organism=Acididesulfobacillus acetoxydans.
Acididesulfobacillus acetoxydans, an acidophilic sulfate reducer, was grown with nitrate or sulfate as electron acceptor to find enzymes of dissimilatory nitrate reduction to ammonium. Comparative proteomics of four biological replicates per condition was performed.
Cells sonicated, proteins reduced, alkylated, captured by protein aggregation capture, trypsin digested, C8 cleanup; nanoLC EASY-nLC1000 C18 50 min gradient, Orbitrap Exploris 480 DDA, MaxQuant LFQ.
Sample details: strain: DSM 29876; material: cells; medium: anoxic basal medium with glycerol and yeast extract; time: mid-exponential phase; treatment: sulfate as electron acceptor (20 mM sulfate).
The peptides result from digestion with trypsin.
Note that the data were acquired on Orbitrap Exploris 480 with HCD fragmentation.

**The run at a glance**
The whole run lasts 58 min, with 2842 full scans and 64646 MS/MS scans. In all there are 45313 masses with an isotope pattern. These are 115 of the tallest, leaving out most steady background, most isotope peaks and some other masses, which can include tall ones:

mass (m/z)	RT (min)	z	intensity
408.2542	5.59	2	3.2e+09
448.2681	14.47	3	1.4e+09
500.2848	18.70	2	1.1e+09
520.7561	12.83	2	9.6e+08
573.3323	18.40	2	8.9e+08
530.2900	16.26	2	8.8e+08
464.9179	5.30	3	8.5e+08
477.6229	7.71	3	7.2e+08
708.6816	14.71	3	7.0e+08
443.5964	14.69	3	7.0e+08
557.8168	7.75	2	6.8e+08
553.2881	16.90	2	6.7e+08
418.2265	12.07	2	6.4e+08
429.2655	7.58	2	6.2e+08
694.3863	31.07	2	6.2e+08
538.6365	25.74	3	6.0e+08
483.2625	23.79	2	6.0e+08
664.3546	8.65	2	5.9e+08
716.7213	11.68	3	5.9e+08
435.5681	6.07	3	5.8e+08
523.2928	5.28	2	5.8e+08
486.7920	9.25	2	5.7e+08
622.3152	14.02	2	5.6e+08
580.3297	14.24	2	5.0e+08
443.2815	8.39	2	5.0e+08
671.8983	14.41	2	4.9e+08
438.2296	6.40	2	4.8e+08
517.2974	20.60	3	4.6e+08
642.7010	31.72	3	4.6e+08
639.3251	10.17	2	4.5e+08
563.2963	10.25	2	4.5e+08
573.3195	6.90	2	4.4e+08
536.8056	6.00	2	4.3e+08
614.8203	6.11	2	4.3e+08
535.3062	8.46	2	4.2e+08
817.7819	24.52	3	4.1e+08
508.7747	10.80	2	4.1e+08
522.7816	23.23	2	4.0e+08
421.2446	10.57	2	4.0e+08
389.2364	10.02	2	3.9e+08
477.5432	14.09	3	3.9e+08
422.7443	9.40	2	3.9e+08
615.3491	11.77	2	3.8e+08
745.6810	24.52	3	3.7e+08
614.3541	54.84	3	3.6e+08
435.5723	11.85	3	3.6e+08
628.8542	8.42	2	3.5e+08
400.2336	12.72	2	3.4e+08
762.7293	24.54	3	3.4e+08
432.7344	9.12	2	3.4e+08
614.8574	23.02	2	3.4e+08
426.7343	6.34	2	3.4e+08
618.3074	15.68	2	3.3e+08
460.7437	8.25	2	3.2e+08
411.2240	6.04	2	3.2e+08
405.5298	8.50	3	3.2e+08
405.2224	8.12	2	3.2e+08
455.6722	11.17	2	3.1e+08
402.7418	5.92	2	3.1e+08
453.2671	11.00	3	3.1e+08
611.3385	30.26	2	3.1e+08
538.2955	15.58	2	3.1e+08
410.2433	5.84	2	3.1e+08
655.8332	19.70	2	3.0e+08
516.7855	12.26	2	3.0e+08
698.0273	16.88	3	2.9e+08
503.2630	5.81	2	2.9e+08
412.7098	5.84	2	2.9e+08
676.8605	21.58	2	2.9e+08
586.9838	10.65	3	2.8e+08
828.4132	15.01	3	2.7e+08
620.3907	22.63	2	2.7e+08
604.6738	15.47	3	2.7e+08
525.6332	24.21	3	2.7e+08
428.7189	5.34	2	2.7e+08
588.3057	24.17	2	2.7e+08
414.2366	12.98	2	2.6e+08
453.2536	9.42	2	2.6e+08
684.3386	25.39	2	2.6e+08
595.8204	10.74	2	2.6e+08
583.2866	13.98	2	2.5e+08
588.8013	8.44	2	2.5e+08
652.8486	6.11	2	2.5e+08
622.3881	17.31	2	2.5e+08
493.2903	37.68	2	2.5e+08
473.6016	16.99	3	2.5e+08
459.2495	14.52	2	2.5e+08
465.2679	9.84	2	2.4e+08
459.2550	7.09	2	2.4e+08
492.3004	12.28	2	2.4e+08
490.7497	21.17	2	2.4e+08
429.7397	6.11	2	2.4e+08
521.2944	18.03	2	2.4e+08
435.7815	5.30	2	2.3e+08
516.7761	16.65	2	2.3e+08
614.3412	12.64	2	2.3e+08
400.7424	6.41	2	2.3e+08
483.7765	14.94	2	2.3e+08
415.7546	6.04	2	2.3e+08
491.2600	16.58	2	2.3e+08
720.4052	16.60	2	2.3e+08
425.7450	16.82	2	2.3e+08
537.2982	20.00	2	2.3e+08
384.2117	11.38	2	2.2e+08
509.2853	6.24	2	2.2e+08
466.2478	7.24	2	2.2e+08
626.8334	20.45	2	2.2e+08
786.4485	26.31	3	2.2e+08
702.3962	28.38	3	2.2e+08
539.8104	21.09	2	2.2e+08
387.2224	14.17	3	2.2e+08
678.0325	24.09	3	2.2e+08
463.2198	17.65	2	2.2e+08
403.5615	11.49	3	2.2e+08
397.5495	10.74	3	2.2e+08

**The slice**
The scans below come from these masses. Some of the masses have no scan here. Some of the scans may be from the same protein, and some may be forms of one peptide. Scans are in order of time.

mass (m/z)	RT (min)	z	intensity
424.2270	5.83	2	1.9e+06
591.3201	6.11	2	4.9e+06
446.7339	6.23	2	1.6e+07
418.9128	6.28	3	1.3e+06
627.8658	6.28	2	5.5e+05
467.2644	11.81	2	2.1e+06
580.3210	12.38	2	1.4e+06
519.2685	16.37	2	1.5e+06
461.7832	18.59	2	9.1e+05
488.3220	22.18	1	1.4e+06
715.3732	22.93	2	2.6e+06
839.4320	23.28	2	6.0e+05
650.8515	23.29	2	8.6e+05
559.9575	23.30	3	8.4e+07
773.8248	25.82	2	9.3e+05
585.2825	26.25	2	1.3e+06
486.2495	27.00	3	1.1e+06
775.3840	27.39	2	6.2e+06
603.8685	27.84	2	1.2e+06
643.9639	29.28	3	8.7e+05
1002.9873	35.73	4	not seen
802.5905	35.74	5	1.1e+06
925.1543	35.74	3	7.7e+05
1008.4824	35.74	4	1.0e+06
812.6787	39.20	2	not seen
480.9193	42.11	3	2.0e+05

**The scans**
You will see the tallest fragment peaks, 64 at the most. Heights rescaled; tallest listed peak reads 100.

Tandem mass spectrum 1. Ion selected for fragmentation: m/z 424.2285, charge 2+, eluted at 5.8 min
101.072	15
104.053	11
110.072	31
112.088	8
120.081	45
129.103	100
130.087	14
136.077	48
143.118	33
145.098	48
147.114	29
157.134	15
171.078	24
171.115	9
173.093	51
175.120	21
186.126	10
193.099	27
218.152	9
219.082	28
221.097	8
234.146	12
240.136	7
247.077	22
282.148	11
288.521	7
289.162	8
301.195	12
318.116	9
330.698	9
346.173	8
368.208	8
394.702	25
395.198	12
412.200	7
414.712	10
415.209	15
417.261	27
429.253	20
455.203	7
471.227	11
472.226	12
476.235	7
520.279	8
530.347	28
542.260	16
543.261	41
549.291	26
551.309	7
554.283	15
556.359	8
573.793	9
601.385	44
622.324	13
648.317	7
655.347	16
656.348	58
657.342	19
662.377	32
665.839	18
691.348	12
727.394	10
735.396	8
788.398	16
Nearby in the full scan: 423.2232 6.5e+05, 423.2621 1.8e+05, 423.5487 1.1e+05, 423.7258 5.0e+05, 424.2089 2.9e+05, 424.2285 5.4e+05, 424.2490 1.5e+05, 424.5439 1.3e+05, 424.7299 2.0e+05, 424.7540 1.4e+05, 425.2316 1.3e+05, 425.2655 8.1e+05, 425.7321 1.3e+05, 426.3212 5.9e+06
Ranked matches:
#1 DMAIKNR (confident, 98%)
Source protein: Fructose-like phosphotransferase enzyme IIB component 2 (DEACI_0755, A0A8S0Y1Y5)
Annotated peaks: 601.385 -> y5, 219.082 -> a2, 530.347 -> y4, 417.261 -> y3, 247.077 -> b2, 175.120 -> y1, 301.195 -> y5++, 104.053 -> imm M, 318.116 -> b3, 289.162 -> y2, 112.088 -> imm R-NH3

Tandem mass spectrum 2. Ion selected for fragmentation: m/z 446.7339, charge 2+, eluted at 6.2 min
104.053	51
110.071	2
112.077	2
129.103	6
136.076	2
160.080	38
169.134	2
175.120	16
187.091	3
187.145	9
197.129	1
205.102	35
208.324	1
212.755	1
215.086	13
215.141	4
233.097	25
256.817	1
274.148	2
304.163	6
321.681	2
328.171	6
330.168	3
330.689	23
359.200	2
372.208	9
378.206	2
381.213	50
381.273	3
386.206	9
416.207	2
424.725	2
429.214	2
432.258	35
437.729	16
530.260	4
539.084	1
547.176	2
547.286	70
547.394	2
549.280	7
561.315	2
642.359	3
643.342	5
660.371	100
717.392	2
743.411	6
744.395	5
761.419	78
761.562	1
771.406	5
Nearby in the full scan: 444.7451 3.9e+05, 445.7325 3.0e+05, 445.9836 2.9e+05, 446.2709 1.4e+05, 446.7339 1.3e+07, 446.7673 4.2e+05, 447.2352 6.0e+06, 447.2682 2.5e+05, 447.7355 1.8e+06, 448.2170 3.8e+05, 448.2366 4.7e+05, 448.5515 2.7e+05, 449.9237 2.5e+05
Ranked matches:
#1 MTLDKER (confident, 99%)
Source protein: Adenylyl-sulfate reductase (DEACI_0464, A0A8S0Y1R2)
Annotated peaks: 660.371 -> y5, 761.419 -> y6, 547.286 -> y4, 104.053 -> imm M, 381.213 -> y6++, 205.102 -> a2, 432.258 -> y3, 233.097 -> b2, 330.689 -> y5++, 175.120 -> y1, 437.729 -> precursor-H2O++, 215.086 -> b2-H2O, 372.208 -> y6-H2O++, 187.145 -> internal TL-CO, 743.411 -> y6-H2O, 304.163 -> y2, 328.171 -> b3-H2O, 643.342 -> y5-NH3, 744.395 -> y6-NH3, 215.141 -> internal TL, 530.260 -> y4-NH3, 642.359 -> y5-H2O, 330.168 -> internal TLD, 274.148 -> y4++, 321.681 -> y5-H2O++, 197.129 -> internal TL-H2O

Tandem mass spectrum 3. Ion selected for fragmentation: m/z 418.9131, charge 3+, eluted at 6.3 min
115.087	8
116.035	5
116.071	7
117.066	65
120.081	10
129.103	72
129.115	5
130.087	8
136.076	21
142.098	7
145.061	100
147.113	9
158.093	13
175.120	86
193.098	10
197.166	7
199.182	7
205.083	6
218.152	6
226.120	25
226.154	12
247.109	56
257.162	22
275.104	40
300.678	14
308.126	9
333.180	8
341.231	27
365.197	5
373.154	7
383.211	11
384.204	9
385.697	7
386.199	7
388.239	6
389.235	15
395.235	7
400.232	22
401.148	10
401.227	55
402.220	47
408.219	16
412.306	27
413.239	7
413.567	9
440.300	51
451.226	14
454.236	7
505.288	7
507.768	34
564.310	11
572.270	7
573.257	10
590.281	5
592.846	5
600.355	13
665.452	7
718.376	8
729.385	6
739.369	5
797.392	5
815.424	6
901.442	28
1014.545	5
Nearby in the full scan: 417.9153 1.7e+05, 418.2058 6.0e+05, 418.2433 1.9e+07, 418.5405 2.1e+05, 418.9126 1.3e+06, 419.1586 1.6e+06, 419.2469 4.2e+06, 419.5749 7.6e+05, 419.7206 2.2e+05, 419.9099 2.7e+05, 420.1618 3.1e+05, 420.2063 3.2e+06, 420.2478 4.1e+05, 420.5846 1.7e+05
Ranked matches:
#1 RLAVPKQEKDA (probable, 90%)
Source protein: Uncharacterized protein (DEACI_1824, A0A8S0WXV8)
Annotated peaks: 440.300 -> b4, 412.306 -> a4, 341.231 -> b3, 408.219 -> y7++, 573.257 -> y5-NH3, 333.180 -> y3, 718.376 -> y6, 572.270 -> y5-H2O, 413.239 -> precursor-NH3+++, 665.452 -> b6, 205.083 -> y2, 815.424 -> y7, 590.281 -> y5, 129.115 -> a1

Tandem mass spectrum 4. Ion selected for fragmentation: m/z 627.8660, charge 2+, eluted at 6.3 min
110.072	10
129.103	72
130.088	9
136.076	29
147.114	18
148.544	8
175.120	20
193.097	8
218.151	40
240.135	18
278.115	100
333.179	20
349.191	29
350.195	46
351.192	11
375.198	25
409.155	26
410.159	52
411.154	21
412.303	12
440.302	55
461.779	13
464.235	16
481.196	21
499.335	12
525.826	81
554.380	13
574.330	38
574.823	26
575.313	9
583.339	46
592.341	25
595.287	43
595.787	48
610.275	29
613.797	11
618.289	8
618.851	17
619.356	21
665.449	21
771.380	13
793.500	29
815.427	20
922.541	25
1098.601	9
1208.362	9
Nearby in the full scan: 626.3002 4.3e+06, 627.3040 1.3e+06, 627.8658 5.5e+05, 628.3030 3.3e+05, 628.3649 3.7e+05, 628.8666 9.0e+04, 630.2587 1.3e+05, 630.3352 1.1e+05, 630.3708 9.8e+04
The same neutral mass as scan 3, in a different charge state and at about the same time. Recurring here: scan 3's b4, b6, y3 and y7.
Ranked matches:
#1 RLAVPKQEKDA (confident, 99%)
Source protein: Uncharacterized protein (DEACI_1824, A0A8S0WXV8)
Annotated peaks: 525.826 -> b9++, 440.302 -> b4, 583.339 -> b10++, 574.330 -> b10-H2O++, 793.500 -> b7, 574.823 -> b10-NH3++, 922.541 -> b8, 619.356 -> precursor-NH3++, 665.449 -> b6, 333.179 -> y3, 815.427 -> y7, 618.851 -> precursor-H2O++, 461.779 -> b8++, 412.303 -> a4, 1098.601 -> y10

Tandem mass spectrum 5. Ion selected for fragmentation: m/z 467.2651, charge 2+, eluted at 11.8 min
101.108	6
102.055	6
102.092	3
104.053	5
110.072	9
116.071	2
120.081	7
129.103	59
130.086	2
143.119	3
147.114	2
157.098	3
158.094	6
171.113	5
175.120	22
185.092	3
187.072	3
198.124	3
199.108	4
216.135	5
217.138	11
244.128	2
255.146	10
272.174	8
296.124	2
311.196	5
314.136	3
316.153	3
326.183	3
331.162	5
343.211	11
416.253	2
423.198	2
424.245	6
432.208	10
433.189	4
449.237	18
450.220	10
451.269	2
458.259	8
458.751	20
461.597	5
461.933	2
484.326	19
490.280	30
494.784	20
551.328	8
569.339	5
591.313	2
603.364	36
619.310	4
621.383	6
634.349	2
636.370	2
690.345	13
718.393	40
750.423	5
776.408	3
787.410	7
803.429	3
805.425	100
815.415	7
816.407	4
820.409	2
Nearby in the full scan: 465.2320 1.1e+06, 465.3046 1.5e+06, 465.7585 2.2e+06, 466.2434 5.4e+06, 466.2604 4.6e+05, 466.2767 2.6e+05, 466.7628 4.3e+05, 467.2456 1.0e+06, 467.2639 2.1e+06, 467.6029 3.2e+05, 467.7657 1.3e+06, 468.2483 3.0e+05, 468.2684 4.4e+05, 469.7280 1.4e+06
Ranked matches:
#1 KSDLFAPR (confident, 99%)
Source protein: tRNA(Ile)-lysidine synthase (tilS, A0A8S0W1U3)
Annotated peaks: 805.425 -> y7, 718.393 -> y6, 603.364 -> y5, 490.280 -> y4, 175.120 -> y1, 458.751 -> precursor-NH3++, 343.211 -> y3, 255.146 -> y2-NH3, 272.174 -> y2, 458.259 -> precursor-H2O++, 120.081 -> imm F, 787.410 -> y7-H2O, 158.094 -> y1-NH3, 101.108 -> a1, 331.162 -> b3, 216.135 -> b2, 199.108 -> b2-NH3, 198.124 -> b2-H2O, 326.183 -> y3-NH3, 314.136 -> b3-NH3, 316.153 -> internal SDL, 591.313 -> b5

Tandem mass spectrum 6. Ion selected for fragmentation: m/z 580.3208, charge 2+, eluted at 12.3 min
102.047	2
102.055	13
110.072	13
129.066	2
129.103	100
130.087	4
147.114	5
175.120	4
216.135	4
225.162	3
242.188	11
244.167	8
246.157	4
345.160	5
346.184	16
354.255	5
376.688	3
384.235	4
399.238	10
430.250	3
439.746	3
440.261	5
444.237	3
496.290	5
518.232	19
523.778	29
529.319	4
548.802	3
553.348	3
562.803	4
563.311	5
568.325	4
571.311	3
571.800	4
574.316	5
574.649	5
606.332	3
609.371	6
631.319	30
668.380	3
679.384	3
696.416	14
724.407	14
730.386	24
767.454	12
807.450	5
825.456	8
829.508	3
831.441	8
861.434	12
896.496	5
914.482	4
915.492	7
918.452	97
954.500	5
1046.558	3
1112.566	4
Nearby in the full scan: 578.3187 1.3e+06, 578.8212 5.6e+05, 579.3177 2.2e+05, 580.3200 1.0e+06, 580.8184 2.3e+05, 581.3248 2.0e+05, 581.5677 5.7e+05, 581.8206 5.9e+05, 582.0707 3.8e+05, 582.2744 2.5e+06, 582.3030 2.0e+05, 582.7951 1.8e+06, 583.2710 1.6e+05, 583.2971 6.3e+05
Ranked matches:
#1 LKGMVLGDNGR (confident, 99%)
Source protein: Uncharacterized protein (DEACI_1824, A0A8S0WXV8)
Annotated peaks: 918.452 -> y9, 631.319 -> y6, 523.778 -> y10++, 730.386 -> y7, 518.232 -> y5, 346.184 -> y3, 861.434 -> y8, 242.188 -> b2, 175.120 -> y1, 529.319 -> b5, 571.800 -> precursor-NH3++, 225.162 -> b2-NH3, 1046.558 -> y10, 430.250 -> b4, 571.311 -> precursor-H2O++

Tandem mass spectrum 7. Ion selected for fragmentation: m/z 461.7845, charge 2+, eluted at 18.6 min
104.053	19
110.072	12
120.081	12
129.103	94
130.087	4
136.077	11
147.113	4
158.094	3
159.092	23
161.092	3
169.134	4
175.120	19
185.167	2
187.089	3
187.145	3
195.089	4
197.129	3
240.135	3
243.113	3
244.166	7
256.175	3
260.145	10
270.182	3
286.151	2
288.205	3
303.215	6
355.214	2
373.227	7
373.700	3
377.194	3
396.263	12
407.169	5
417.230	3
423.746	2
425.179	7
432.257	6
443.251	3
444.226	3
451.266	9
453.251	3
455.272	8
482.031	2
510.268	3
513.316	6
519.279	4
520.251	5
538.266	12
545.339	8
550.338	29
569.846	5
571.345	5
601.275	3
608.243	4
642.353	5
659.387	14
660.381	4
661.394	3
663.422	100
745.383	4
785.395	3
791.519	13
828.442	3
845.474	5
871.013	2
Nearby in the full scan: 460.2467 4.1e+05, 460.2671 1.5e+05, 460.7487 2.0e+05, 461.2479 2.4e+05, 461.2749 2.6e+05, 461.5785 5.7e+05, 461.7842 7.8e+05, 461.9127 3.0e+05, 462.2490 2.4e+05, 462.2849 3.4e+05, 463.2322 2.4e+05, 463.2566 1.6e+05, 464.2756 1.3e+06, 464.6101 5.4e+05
Ranked matches:
#1 MKLVYIR (confident, 99%)
Source protein: Uncharacterized protein (DEACI_1824, A0A8S0WXV8)
Annotated peaks: 663.422 -> y5, 550.338 -> y4, 175.120 -> y1, 104.053 -> imm M, 791.519 -> y6, 396.263 -> y6++, 136.077 -> imm Y, 260.145 -> b2, 451.266 -> y3, 455.272 -> b4-NH3, 373.227 -> b3, 288.205 -> y2, 158.094 -> y1-NH3, 355.214 -> b3-H2O

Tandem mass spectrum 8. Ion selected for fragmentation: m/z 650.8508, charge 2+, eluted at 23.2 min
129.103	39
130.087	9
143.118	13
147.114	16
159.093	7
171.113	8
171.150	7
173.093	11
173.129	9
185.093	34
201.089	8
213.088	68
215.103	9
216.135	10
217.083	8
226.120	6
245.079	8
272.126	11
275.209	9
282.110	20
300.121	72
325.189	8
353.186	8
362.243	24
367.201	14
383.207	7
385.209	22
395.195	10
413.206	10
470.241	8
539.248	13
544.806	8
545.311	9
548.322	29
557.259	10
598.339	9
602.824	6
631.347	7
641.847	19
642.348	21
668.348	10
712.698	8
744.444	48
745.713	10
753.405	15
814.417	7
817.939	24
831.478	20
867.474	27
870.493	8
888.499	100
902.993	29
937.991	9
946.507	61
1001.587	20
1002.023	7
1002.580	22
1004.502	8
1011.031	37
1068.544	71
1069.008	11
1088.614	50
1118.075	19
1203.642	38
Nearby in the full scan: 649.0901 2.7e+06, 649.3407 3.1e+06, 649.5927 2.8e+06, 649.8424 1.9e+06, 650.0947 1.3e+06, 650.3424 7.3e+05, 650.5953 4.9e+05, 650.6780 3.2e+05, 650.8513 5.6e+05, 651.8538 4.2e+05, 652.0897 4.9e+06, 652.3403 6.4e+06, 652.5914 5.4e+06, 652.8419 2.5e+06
Ranked matches:
#1 PDSLGSPVWSKK (confident, 99%)
Source protein: Adenylyl-sulfate reductase (DEACI_0464, A0A8S0Y1R2)
Annotated peaks: 888.499 -> y8, 300.121 -> b3, 213.088 -> b2, 1088.614 -> y10, 744.444 -> y6, 129.103 -> y1-H2O, 1203.642 -> y11, 185.093 -> a2, 548.322 -> y4, 362.243 -> y3, 385.209 -> a4, 642.348 -> precursor-H2O++ iso1, 831.478 -> y7, 1001.587 -> y9, 282.110 -> b3-H2O, 641.847 -> precursor-H2O++, 147.114 -> y1, 539.248 -> b6-H2O, 143.118 -> internal LG-CO, 272.126 -> a3, 395.195 -> b4-H2O, 413.206 -> b4, 557.259 -> b6, 216.135 -> internal SK, 130.087 -> y1-NH3, 275.209 -> y2, 598.339 -> internal PVWSK, 545.311 -> y10++ iso1, 470.241 -> internal SPVW, 544.806 -> y10++, 870.493 -> y8-H2O, 171.113 -> internal LG, 383.207 -> internal PVW, 159.093 -> imm W

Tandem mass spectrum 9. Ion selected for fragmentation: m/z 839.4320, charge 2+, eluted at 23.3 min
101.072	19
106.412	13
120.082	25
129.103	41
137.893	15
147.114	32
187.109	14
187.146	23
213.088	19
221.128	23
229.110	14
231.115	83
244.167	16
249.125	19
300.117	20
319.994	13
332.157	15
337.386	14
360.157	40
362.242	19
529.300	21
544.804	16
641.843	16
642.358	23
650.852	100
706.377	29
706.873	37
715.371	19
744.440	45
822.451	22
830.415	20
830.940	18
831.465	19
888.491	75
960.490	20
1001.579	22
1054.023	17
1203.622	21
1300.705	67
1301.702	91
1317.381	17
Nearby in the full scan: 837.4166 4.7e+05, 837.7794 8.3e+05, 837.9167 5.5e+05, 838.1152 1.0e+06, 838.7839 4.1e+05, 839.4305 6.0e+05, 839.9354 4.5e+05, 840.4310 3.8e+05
Against scan 8, this peptide measures about 377.16 Da heavier. Shared peaks include that scan's y1, y3, y6, y7, y8, y9, y10++ and y11.
Ranked matches:
#1 FTEPDSLGSPVWSKK (confident, 99%)
Source protein: Adenylyl-sulfate reductase (DEACI_0464, A0A8S0Y1R2)
Annotated peaks: 650.852 -> y12++, 1301.702 -> y12 iso1, 231.115 -> b2-H2O, 888.491 -> y8, 1300.705 -> y12, 744.440 -> y6, 129.103 -> y1-H2O, 360.157 -> b3-H2O, 706.873 -> y13-H2O++ iso1, 147.114 -> y1, 706.377 -> y13-H2O++, 120.082 -> imm F, 221.128 -> a2, 1001.579 -> y9, 1203.622 -> y11, 830.415 -> precursor-H2O++, 300.117 -> internal PDS, 362.242 -> y3, 249.125 -> b2, 715.371 -> y13++, 831.465 -> y7, 213.088 -> internal PD, 544.804 -> y10++, 641.843 -> y12-H2O++

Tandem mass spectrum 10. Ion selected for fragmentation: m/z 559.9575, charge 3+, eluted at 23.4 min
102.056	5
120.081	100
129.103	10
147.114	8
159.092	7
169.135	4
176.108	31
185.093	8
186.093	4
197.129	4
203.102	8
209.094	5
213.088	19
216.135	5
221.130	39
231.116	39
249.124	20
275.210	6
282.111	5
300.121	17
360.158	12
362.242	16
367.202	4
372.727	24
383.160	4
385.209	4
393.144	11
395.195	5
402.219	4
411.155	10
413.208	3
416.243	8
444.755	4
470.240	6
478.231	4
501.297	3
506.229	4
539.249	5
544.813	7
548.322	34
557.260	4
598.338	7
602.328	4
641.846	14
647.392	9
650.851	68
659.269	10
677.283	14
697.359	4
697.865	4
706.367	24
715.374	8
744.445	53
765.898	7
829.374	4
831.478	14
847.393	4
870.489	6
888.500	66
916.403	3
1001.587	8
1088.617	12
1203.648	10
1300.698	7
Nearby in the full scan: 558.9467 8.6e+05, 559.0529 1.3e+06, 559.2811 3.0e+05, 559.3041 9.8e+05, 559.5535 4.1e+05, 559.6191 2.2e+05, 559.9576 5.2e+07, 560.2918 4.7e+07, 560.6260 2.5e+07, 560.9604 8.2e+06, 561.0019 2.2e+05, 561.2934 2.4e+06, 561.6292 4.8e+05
The same neutral mass as scan 9, in a different charge state and at about the same time. Recurring here: that scan's y7, y8, y9, y10++, y11, y12, y12++ and y13++.
Ranked matches:
#1 FTEPDSLGSPVWSKK (confident, 99%)
Source protein: Adenylyl-sulfate reductase (DEACI_0464, A0A8S0Y1R2)
Annotated peaks: 120.081 -> imm F, 650.851 -> y12++, 888.500 -> y8, 744.445 -> y6, 221.130 -> a2, 231.116 -> b2-H2O, 548.322 -> y4, 706.367 -> y13-H2O++, 372.727 -> y6++, 249.124 -> b2, 213.088 -> internal PD, 300.121 -> internal PDS, 362.242 -> y3, 677.283 -> b6, 831.478 -> y7, 641.846 -> y12-H2O++, 360.158 -> b3-H2O, 1088.617 -> y10, 659.269 -> b6-H2O, 1203.648 -> y11, 129.103 -> y1-H2O, 647.392 -> y5, 147.114 -> y1, 1001.587 -> y9, 715.374 -> y13++, 185.093 -> internal SP, 416.243 -> y7++, 544.813 -> y10++, 1300.698 -> y12, 598.338 -> internal PVWSK, 159.092 -> imm W, 765.898 -> y14++, 275.210 -> y2, 870.489 -> y8-H2O, 470.240 -> internal SPVW, 102.056 -> imm E, 216.135 -> internal SK, 282.111 -> internal PDS-H2O, 197.129 -> internal PV, 829.374 -> b8-H2O, 169.135 -> internal PV-CO, 444.755 -> y8++, 602.328 -> y11++, 402.219 -> internal WSK, 847.393 -> b8, 557.260 -> internal PDSLGS, 501.297 -> y9++, 413.208 -> internal PDSL, 916.403 -> b9-H2O

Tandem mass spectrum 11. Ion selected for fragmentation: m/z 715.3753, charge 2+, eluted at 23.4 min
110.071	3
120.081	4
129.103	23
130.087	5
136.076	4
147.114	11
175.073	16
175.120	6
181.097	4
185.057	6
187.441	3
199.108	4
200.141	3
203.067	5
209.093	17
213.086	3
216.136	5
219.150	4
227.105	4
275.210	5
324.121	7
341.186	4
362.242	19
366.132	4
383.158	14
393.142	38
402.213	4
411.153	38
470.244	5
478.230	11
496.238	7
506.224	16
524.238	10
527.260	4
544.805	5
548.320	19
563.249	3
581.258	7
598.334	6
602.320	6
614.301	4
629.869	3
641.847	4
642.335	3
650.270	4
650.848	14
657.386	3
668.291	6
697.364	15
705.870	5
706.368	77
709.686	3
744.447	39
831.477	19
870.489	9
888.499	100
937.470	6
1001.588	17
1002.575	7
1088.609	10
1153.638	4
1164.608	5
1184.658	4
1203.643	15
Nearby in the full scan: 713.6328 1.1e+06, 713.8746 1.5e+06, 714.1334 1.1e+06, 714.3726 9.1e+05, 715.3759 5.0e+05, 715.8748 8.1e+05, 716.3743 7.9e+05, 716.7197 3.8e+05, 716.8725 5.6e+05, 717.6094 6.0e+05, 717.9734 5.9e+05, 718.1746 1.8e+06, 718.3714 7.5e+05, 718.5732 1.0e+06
Compared with scan 8, this peptide measures about 129.05 Da heavier. The peaks in common include that scan's y4, y6, y7, y8, y9, y10, y10++ and y11.
Ranked matches:
#1 EPDSLGSPVWSKK (confident, 99%)
Source protein: Adenylyl-sulfate reductase (DEACI_0464, A0A8S0Y1R2)
Annotated peaks: 888.499 -> y8, 706.368 -> precursor-H2O++, 744.447 -> y6, 411.153 -> b4-H2O, 129.103 -> y1-H2O, 362.242 -> y3, 548.320 -> y4, 831.477 -> y7, 1001.588 -> y9, 209.093 -> b2-H2O, 175.073 -> internal DS-CO, 1203.643 -> y11, 650.848 -> y12++, 147.114 -> y1, 524.238 -> b5-H2O, 1088.609 -> y10, 870.489 -> y8-H2O, 581.258 -> b6-H2O, 324.121 -> b3-H2O, 598.334 -> internal PVWSK, 185.057 -> internal DS-H2O, 602.320 -> y11++, 668.291 -> b7-H2O, 216.136 -> internal SK, 470.244 -> internal SPVW, 544.805 -> y10++, 130.087 -> y1-NH3, 275.210 -> y2, 203.067 -> internal DS, 641.847 -> y12-H2O++, 227.105 -> b2, 199.108 -> a2, 402.213 -> internal WSK, 341.186 -> internal GSPV, 642.335 -> y12-NH3++

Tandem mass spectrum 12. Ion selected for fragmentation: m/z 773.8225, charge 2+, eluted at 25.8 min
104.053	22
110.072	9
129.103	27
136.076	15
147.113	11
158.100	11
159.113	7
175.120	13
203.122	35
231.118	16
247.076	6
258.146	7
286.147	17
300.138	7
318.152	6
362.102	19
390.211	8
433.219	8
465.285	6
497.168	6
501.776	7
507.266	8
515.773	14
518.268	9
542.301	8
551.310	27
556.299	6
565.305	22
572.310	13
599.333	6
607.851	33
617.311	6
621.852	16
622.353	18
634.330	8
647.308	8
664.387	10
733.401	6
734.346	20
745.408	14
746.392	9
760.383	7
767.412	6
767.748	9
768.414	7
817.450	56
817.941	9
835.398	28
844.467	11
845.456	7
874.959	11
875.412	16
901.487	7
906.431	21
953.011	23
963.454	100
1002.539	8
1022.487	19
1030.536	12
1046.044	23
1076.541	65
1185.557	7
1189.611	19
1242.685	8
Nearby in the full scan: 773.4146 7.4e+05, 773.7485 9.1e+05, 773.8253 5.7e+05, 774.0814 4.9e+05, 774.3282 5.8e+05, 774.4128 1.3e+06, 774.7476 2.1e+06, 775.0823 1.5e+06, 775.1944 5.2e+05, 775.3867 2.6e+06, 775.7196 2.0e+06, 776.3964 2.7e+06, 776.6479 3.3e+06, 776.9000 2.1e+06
Ranked matches:
#1 MDDYFDNADAIEK (probable, 90%)
Source protein: Carboxymuconolactone decarboxylase protein (DEACI_0993, A0A8S0WWN6)
Annotated peaks: 129.103 -> y1-H2O, 104.053 -> imm M, 1022.487 -> y9, 362.102 -> b3, 875.412 -> y8, 136.076 -> imm Y, 147.113 -> y1, 760.383 -> y7, 1185.557 -> y10, 258.146 -> y2-H2O, 247.076 -> b2
Likely interfering peptide: ERFPSKVGEVILGATSEQGGTR, charge 3, m/z 773.41; its peaks: 175.120 -> y1, 390.211 -> y4, 433.219 -> b3, 518.268 -> y5, 617.311 -> b5, 734.346 -> y7, 835.398 -> y8, 844.467 -> b7, 901.487 -> b8, 906.431 -> y9, 963.454 -> y10, 1030.536 -> b9, 1076.541 -> y11, 1242.685 -> b11

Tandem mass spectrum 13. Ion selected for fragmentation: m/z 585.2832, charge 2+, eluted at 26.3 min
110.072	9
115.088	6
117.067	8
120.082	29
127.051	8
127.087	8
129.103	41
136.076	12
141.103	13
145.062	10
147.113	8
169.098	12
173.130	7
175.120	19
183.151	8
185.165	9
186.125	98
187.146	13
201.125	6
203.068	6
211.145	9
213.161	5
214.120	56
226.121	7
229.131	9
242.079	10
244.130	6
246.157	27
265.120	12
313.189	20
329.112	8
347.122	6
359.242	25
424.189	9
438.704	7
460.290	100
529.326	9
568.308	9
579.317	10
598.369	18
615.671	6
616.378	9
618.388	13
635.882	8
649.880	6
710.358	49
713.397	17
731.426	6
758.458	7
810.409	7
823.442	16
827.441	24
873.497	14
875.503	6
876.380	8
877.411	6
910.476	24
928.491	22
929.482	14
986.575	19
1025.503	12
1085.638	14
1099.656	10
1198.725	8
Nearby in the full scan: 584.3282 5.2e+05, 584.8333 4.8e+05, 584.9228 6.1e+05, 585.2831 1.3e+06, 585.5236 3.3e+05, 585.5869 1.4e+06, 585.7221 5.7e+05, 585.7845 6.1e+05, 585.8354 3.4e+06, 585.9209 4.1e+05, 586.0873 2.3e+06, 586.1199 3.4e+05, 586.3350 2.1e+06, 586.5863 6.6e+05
Ranked matches:
#1 GSDSIMW[Dioxidation]TLK (probable, 85%)
#2 none of these (unlikely, 15%)
Source protein: Adenylyl-sulfate reductase (DEACI_0464, A0A8S0Y1R2)
Annotated peaks: 710.358 -> y5, 129.103 -> y1-H2O, 910.476 -> y7, 823.442 -> y6, 1025.503 -> y8, 145.062 -> b2, 579.317 -> y4, 242.079 -> b3-H2O, 147.113 -> y1, 127.051 -> b2-H2O, 329.112 -> b4-H2O, 117.067 -> a2, 347.122 -> b4

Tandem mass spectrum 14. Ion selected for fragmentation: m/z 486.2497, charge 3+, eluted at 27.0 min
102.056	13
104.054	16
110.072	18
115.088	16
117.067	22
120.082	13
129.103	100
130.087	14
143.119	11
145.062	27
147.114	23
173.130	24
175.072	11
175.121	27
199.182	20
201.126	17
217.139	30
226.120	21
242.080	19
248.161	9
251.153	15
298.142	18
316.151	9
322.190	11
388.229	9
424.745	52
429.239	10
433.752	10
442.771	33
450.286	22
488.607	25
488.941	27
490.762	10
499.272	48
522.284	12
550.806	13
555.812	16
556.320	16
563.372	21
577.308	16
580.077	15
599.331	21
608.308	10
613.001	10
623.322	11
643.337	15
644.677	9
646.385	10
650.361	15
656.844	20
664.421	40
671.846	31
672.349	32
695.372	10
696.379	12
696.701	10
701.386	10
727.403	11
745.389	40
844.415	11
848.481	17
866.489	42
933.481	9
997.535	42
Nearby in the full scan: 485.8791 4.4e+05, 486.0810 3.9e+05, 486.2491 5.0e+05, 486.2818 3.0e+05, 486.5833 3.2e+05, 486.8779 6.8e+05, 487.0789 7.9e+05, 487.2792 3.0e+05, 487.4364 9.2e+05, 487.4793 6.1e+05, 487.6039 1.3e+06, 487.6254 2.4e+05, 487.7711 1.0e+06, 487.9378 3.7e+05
Compared with scan 13, this peptide measures about 287.18 Da heavier. The peaks in common include that scan's b2. Shifted by that mass: that scan's y4 to 866.489 (y6 here), y5 to 997.535 (y7 here).
Ranked matches:
#1 GSDSIMW[Oxidation]TLKFR (probable, 90%)
#2 GSDSIM[Oxidation]WTLKFR (unlikely, 10%)
Source protein: Adenylyl-sulfate reductase (DEACI_0464, A0A8S0Y1R2)
Annotated peaks, taking the likeliest candidate: 424.745 -> y6-H2O++, 499.272 -> y7++, 997.535 -> y7, 866.489 -> y6, 664.421 -> y5, 175.121 -> y1, 145.062 -> b2, 450.286 -> y3, 117.067 -> a2, 599.331 -> y9++, 563.372 -> y4, 656.844 -> y10++, 242.080 -> b3-H2O, 298.142 -> internal DSI-H2O, 848.481 -> y6-H2O, 555.812 -> y8++, 104.054 -> imm M, 120.082 -> imm F, 322.190 -> y2, 490.762 -> y7-NH3++, 433.752 -> y6++, 316.151 -> internal DSI

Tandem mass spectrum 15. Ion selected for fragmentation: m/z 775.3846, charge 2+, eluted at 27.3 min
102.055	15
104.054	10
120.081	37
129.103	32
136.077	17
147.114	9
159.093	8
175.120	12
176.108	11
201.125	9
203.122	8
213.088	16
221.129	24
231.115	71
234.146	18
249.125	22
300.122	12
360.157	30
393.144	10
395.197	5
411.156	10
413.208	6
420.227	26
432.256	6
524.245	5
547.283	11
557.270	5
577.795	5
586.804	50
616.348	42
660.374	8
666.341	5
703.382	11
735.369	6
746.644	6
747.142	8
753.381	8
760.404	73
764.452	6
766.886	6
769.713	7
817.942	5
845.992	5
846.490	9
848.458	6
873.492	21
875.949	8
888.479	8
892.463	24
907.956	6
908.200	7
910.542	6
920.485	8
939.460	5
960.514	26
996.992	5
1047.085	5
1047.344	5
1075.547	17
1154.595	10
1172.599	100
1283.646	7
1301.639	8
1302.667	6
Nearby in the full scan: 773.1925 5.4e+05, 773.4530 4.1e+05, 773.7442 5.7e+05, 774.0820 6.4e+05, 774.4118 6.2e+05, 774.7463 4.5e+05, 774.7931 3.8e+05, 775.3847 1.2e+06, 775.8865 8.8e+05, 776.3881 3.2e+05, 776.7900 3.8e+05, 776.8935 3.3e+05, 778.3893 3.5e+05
Relative to scan 9, the neutral mass is about 128.09 Da lighter. Recurring here: that scan's b2 and y1. Moved by the same mass: that scan's y3 to 234.146 (y2 here), y6 to 616.348 (y5 here), y7 to 703.382 (y6 here), y8 to 760.404 (y7 here), y9 to 873.492 (y8 here).
Ranked matches:
#1 FTEPDSLGSPVWSK (confident, 99%)
Source protein: Adenylyl-sulfate reductase (DEACI_0464, A0A8S0Y1R2)
Annotated peaks: 1172.599 -> y11, 760.404 -> y7, 231.115 -> b2-H2O, 586.804 -> y11++, 616.348 -> y5, 120.081 -> imm F, 129.103 -> y1-H2O, 360.157 -> b3-H2O, 420.227 -> y3, 960.514 -> y9, 221.129 -> a2, 249.125 -> b2, 873.492 -> y8, 234.146 -> y2, 1075.547 -> y10, 213.088 -> internal PD, 102.055 -> imm E, 300.122 -> internal PDS, 703.382 -> y6, 1154.595 -> y11-H2O, 201.125 -> internal SL, 147.114 -> y1, 159.093 -> imm W, 1301.639 -> y12, 413.208 -> internal PDSL, 577.795 -> y11-H2O++

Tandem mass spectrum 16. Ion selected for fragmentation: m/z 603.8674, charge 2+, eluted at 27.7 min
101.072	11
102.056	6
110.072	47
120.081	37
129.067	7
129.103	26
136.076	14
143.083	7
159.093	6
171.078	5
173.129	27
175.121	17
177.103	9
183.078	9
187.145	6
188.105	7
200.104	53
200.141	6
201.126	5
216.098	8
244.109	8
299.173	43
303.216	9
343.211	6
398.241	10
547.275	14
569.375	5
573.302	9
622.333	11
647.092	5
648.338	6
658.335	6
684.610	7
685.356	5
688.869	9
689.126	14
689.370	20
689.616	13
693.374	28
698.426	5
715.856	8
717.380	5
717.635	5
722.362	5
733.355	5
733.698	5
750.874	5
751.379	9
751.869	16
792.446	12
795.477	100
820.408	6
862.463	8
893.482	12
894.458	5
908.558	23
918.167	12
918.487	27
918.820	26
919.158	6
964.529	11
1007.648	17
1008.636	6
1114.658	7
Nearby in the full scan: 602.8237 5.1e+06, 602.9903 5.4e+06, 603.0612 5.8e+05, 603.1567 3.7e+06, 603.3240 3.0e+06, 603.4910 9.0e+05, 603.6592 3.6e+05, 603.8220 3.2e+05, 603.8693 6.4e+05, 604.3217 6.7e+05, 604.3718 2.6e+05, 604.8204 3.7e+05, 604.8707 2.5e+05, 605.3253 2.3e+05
Ranked matches:
#1 AQVLPELIPAR (confident, 99%)
Source protein: tRNA(Ile)-lysidine synthase (tilS, A0A8S0W1U3)
Annotated peaks: 795.477 -> y7, 200.104 -> b2, 299.173 -> b3, 908.558 -> y8, 1007.648 -> y9, 175.121 -> y1, 101.072 -> imm Q, 398.241 -> y7++, 183.078 -> b2-NH3, 343.211 -> y3, 102.056 -> imm E, 698.426 -> y6, 569.375 -> y5
Likely interfering peptide: GWATVAAFQTR, charge 2, m/z 604.32; its peaks: 244.109 -> b2, 622.333 -> y5, 693.374 -> y6, 792.446 -> y7, 964.529 -> y9

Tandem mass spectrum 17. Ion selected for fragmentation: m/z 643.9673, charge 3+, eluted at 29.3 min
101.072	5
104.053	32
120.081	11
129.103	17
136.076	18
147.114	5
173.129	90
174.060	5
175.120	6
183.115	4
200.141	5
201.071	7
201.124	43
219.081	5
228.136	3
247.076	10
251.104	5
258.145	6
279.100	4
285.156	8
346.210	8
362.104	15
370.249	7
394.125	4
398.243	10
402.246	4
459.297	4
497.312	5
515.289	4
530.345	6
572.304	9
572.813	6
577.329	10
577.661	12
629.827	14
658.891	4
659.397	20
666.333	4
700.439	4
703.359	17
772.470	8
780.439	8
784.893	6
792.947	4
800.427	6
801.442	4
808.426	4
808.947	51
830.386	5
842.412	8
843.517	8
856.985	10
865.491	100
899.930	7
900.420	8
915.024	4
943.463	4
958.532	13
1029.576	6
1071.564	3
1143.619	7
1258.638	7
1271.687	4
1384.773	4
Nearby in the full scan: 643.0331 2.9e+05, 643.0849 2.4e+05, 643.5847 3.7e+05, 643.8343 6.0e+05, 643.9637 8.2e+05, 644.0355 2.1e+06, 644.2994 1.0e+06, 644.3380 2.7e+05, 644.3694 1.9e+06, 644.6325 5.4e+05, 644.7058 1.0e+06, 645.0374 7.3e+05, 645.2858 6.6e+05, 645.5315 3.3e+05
Relative to scan 12, this peptide measures about 383.25 Da heavier. Recurring here: scan 12's b2 and b3. Shifted by that mass: scan 12's y7 to 1143.619 (y10 here), y8 to 1258.638 (y11 here).
Ranked matches:
#1 MDDYFDNADAIEKNLR (confident, 99%)
Source protein: Carboxymuconolactone decarboxylase protein (DEACI_0993, A0A8S0WWN6)
Annotated peaks: 104.053 -> imm M, 659.397 -> y5, 136.076 -> imm Y, 703.359 -> y12++, 362.104 -> b3, 629.827 -> y11++, 958.532 -> y8, 120.081 -> imm F, 247.076 -> b2, 572.304 -> y10++, 843.517 -> y7, 772.470 -> y6, 842.412 -> y14++, 1258.638 -> y11, 1143.619 -> y10, 899.930 -> y15++, 530.345 -> y4, 175.120 -> y1, 784.893 -> y13++, 1029.576 -> y9, 219.081 -> a2, 515.289 -> y9++, 402.246 -> y3, 394.125 -> internal DDY

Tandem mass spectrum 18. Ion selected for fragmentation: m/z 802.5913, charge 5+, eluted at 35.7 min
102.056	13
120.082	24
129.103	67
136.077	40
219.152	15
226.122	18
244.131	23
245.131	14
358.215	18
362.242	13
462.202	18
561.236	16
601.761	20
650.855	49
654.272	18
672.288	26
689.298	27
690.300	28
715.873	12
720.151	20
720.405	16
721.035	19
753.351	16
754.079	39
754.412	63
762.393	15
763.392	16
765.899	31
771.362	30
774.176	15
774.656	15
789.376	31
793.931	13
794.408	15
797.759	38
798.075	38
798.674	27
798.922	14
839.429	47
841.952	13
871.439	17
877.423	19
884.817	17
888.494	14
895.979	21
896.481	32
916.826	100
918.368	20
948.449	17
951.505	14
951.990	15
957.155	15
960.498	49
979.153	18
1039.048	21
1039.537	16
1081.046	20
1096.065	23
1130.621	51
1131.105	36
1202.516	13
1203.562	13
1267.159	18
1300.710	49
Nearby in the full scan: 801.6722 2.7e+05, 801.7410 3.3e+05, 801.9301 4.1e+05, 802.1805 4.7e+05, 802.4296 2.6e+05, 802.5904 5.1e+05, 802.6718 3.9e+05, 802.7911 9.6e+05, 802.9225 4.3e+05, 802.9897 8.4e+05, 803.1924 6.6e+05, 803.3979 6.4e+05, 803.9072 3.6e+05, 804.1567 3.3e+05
Against scan 10, this peptide measures about 2331.07 Da heavier. Recurring here: scan 10's y3, y8, y12, y12++ and y14++.
Ranked matches:
#1 TTEEGTAVPDGGYAQGGDINGVELFTEPDSLGSPVWSKK (possible, 60%)
#2 none of these (possible, 40%)
Source protein: Adenylyl-sulfate reductase (DEACI_0464, A0A8S0Y1R2), if the peptide is right
Annotated peaks: 129.103 -> y1-H2O, 650.855 -> y12++, 960.498 -> y17++, 1300.710 -> y12, 839.429 -> y15++, 136.077 -> imm Y, 896.481 -> y16++ iso1, 765.899 -> y14++, 789.376 -> b8, 771.362 -> b8-H2O, 690.300 -> b7, 672.288 -> b7-H2O, 120.082 -> imm F, 895.979 -> y16++, 561.236 -> internal PDGGYA, 951.990 -> y17-NH3++, 888.494 -> y8, 951.505 -> y17-H2O++, 362.242 -> y3, 102.056 -> imm E

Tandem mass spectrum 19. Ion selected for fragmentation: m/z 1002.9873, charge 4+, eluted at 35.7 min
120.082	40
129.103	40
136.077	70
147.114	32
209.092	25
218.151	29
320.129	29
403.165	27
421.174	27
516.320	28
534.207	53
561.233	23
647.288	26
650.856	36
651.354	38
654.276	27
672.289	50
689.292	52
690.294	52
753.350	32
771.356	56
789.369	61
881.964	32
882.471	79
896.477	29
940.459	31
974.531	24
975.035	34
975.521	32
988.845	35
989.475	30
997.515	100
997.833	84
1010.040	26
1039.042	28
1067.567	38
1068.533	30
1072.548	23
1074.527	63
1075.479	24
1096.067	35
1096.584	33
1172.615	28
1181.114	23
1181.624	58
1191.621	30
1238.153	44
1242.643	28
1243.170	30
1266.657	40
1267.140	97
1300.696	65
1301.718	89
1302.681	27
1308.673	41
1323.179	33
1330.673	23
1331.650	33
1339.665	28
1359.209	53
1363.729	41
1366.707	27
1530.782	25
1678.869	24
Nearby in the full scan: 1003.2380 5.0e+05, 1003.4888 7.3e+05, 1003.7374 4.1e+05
Against scan 10, the neutral mass is about 2331.07 Da heavier. Shared peaks include that scan's y1, y12 and y12++.
Ranked matches:
#1 TTEEGTAVPDGGYAQGGDINGVELFTEPDSLGSPVWSKK (possible, 60%)
#2 none of these (possible, 40%)
Source protein: Adenylyl-sulfate reductase (DEACI_0464, A0A8S0Y1R2), if the peptide is right
Annotated peaks: 136.077 -> imm Y, 1300.696 -> y12, 789.369 -> b8, 771.356 -> b8-H2O, 690.294 -> b7, 672.289 -> b7-H2O, 1238.153 -> y23++, 129.103 -> y1-H2O, 1266.657 -> y24++, 120.082 -> imm F, 651.354 -> y12++ iso1, 650.856 -> y12++, 147.114 -> y1, 1010.040 -> y18++, 1530.782 -> y14, 1330.673 -> y25++, 561.233 -> internal PDGGYA

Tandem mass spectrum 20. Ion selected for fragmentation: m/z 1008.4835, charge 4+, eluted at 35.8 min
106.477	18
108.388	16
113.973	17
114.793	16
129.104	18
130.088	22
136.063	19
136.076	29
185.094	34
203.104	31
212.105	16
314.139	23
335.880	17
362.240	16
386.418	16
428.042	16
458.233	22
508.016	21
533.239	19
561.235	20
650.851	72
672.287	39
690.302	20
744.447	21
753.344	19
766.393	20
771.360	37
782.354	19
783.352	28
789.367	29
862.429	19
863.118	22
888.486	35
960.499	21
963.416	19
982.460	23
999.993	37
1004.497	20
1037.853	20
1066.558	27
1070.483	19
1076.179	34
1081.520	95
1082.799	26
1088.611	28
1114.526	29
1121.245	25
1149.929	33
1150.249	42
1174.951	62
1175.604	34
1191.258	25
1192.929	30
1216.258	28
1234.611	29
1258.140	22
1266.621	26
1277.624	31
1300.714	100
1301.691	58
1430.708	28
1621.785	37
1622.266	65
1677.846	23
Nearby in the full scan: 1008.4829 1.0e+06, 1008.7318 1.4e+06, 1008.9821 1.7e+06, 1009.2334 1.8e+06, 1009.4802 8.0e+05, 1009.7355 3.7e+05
Ranked matches:
#1 TTEEGTAVPDGGYAQGGDINGVELFTEPDSLGSPVWSKK with a sodium ion in place of a proton (+21.982 Da) (unlocalised) (possible, 40%)
#2 none of these (possible, 60%)
Source protein: Adenylyl-sulfate reductase (DEACI_0464, A0A8S0Y1R2), if the peptide is right
Annotated peaks: 1300.714 -> y12, 1081.520 -> y31+++, 650.851 -> y12++, 672.287 -> b7-H2O, 771.360 -> b8-H2O, 1621.785 -> y31++, 888.486 -> y8, 185.094 -> b2-H2O, 203.104 -> b2, 1277.624 -> y24++, 136.076 -> imm Y, 789.367 -> b8, 1114.526 -> y32+++, 1088.611 -> y10, 1677.846 -> y15, 314.139 -> b3-H2O, 130.088 -> y1-NH3, 744.447 -> y6, 960.499 -> y17++, 690.302 -> b7, 561.235 -> internal PDGGYA, 129.104 -> y1-H2O, 362.240 -> y3

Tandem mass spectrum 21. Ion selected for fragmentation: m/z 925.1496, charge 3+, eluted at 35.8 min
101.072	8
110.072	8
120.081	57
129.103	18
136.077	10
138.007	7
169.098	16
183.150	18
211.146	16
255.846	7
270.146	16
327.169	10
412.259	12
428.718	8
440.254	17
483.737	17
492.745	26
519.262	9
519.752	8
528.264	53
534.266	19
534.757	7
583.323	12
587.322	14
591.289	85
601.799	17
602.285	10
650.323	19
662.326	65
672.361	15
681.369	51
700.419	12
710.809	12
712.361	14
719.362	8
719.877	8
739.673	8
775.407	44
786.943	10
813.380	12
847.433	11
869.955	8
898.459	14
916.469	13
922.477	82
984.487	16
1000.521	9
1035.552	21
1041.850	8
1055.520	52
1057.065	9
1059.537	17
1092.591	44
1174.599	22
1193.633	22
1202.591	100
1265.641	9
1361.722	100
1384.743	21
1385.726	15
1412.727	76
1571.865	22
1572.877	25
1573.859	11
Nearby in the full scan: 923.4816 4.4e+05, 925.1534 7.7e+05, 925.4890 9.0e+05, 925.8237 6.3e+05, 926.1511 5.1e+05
Ranked matches:
#1 TRPDLEGSQAFPLPATGIFLAGGTNSR (confident, 99%)
Source protein: Probable molybdenum cofactor guanylyltransferase (mobA, A0A8S0XW06)
Annotated peaks: 1361.722 -> y14, 1202.591 -> b11, 591.289 -> y6, 922.477 -> y9, 1412.727 -> b13, 662.326 -> y7, 120.081 -> imm F, 528.264 -> b10++, 1055.520 -> b10, 681.369 -> y14++, 1092.591 -> y11, 775.407 -> y8, 492.745 -> b9++, 1572.877 -> y16 iso1, 1174.599 -> a11, 1571.865 -> y16, 1193.633 -> y12, 1035.552 -> y10, 650.323 -> b12++, 534.266 -> y5, 183.150 -> internal PL-CO, 601.799 -> b11++, 483.737 -> b9-H2O++, 440.254 -> internal PATGI, 270.146 -> internal PAT, 984.487 -> b9, 211.146 -> internal PL, 169.098 -> internal PA, 672.361 -> y14-H2O++, 712.361 -> b6, 587.322 -> internal PATGIF, 583.323 -> b5, 327.169 -> internal PATG, 519.262 -> b10-H2O++, 869.955 -> b17++, 519.752 -> b10-NH3++, 101.072 -> imm Q, 428.718 -> b8++

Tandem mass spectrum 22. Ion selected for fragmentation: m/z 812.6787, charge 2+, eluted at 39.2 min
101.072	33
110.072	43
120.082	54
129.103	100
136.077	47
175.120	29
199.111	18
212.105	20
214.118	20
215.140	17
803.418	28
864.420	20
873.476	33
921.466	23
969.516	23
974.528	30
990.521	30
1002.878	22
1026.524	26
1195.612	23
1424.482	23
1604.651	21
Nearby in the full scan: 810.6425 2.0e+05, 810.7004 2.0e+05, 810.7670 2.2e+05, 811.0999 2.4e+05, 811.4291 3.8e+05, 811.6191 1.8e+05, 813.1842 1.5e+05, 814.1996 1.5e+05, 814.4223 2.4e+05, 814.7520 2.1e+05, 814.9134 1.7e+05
Ranked matches: unassigned

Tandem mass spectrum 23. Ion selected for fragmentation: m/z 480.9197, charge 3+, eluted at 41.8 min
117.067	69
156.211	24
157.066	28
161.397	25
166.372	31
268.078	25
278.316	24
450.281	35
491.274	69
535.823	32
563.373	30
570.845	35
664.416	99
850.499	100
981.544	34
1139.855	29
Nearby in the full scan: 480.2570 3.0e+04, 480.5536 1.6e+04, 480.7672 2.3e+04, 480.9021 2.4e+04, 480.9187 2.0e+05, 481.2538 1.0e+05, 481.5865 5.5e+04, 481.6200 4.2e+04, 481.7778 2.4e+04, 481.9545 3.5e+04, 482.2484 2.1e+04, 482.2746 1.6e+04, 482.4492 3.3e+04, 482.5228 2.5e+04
Compared with scan 14, the neutral mass is about 15.99 Da lighter. The peaks in common include that scan's y3, y4 and y5. Moved by the same mass, divided by the ion's charge: that scan's y6 to 850.499, y7 to 981.544, y7++ to 491.274.
Ranked matches:
#1 GSDSIMWTLKFR (probable, 90%)
Source protein: Adenylyl-sulfate reductase (DEACI_0464, A0A8S0Y1R2)
Annotated peaks: 850.499 -> y6, 664.416 -> y5, 491.274 -> y7++, 117.067 -> a2, 450.281 -> y3, 981.544 -> y7, 563.373 -> y4

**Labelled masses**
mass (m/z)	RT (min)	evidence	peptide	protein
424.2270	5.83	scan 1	DMAIKNR	Fructose-like phosphotransferase enzyme IIB component 2 (A0A8S0Y1Y5)
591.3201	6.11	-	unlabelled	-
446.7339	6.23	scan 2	MTLDKER	Adenylyl-sulfate reductase (A0A8S0Y1R2)
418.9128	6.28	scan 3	RLAVPKQEKDA	Uncharacterized protein (A0A8S0WXV8)
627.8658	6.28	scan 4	RLAVPKQEKDA	Uncharacterized protein (A0A8S0WXV8)
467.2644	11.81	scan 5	KSDLFAPR	tilS
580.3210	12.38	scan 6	LKGMVLGDNGR	Uncharacterized protein (A0A8S0WXV8)
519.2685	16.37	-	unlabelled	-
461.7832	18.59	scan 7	MKLVYIR	Uncharacterized protein (A0A8S0WXV8)
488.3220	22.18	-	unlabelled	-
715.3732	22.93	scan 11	EPDSLGSPVWSKK	Adenylyl-sulfate reductase (A0A8S0Y1R2)
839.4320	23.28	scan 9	FTEPDSLGSPVWSKK	Adenylyl-sulfate reductase (A0A8S0Y1R2)
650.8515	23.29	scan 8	PDSLGSPVWSKK	Adenylyl-sulfate reductase (A0A8S0Y1R2)
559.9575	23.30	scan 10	FTEPDSLGSPVWSKK	Adenylyl-sulfate reductase (A0A8S0Y1R2)
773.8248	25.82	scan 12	MDDYFDNADAIEK	Carboxymuconolactone decarboxylase protein (A0A8S0WWN6)
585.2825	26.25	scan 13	GSDSIMW[Dioxidation]TLK	Adenylyl-sulfate reductase (A0A8S0Y1R2)
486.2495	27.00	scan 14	GSDSIMW[Oxidation]TLKFR (site uncertain)	Adenylyl-sulfate reductase (A0A8S0Y1R2)
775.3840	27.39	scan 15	FTEPDSLGSPVWSK	Adenylyl-sulfate reductase (A0A8S0Y1R2)
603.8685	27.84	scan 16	AQVLPELIPAR	tilS
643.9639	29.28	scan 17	MDDYFDNADAIEKNLR	Carboxymuconolactone decarboxylase protein (A0A8S0WWN6)
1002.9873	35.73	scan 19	TTEEGTAVPDGGYAQGGDINGVELFTEPDSLGSPVWSKK (uncertain)	Adenylyl-sulfate reductase (A0A8S0Y1R2), if the peptide is right
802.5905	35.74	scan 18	TTEEGTAVPDGGYAQGGDINGVELFTEPDSLGSPVWSKK (uncertain)	Adenylyl-sulfate reductase (A0A8S0Y1R2), if the peptide is right
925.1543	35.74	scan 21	TRPDLEGSQAFPLPATGIFLAGGTNSR	mobA
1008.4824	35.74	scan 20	TTEEGTAVPDGGYAQGGDINGVELFTEPDSLGSPVWSKK and a sodium ion in place of a proton (+21.982 Da), position not fixed by the fragments (only a guess)	Adenylyl-sulfate reductase (A0A8S0Y1R2), if the peptide is right
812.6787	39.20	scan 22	unlabelled	-
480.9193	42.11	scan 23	GSDSIMWTLKFR	Adenylyl-sulfate reductase (A0A8S0Y1R2)

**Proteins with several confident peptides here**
- Scans 2, 8, 9, 10, 11, 13, 14, 15 and 23: 7 peptides of Adenylyl-sulfate reductase (DEACI_0464, A0A8S0Y1R2). These scans cover residues 30-36, 82-93 and 130-144 of its 146 residues. Scans 18, 19 and 20 may belong here too.
- Scans 3, 4, 6 and 7: 3 peptides of Uncharacterized protein (DEACI_1824, A0A8S0WXV8). These scans cover residues 1-7, 75-85 and 94-104 of its 104 residues.
- Scans 5 and 16: 2 peptides of tRNA(Ile)-lysidine synthase (tilS, A0A8S0W1U3). These scans cover residues 7-17 and 466-473 of its 494 residues.
- Scans 12 and 17: 2 peptides of Carboxymuconolactone decarboxylase protein (DEACI_0993, A0A8S0WWN6). These scans cover residues 1-16 of its 117 residues.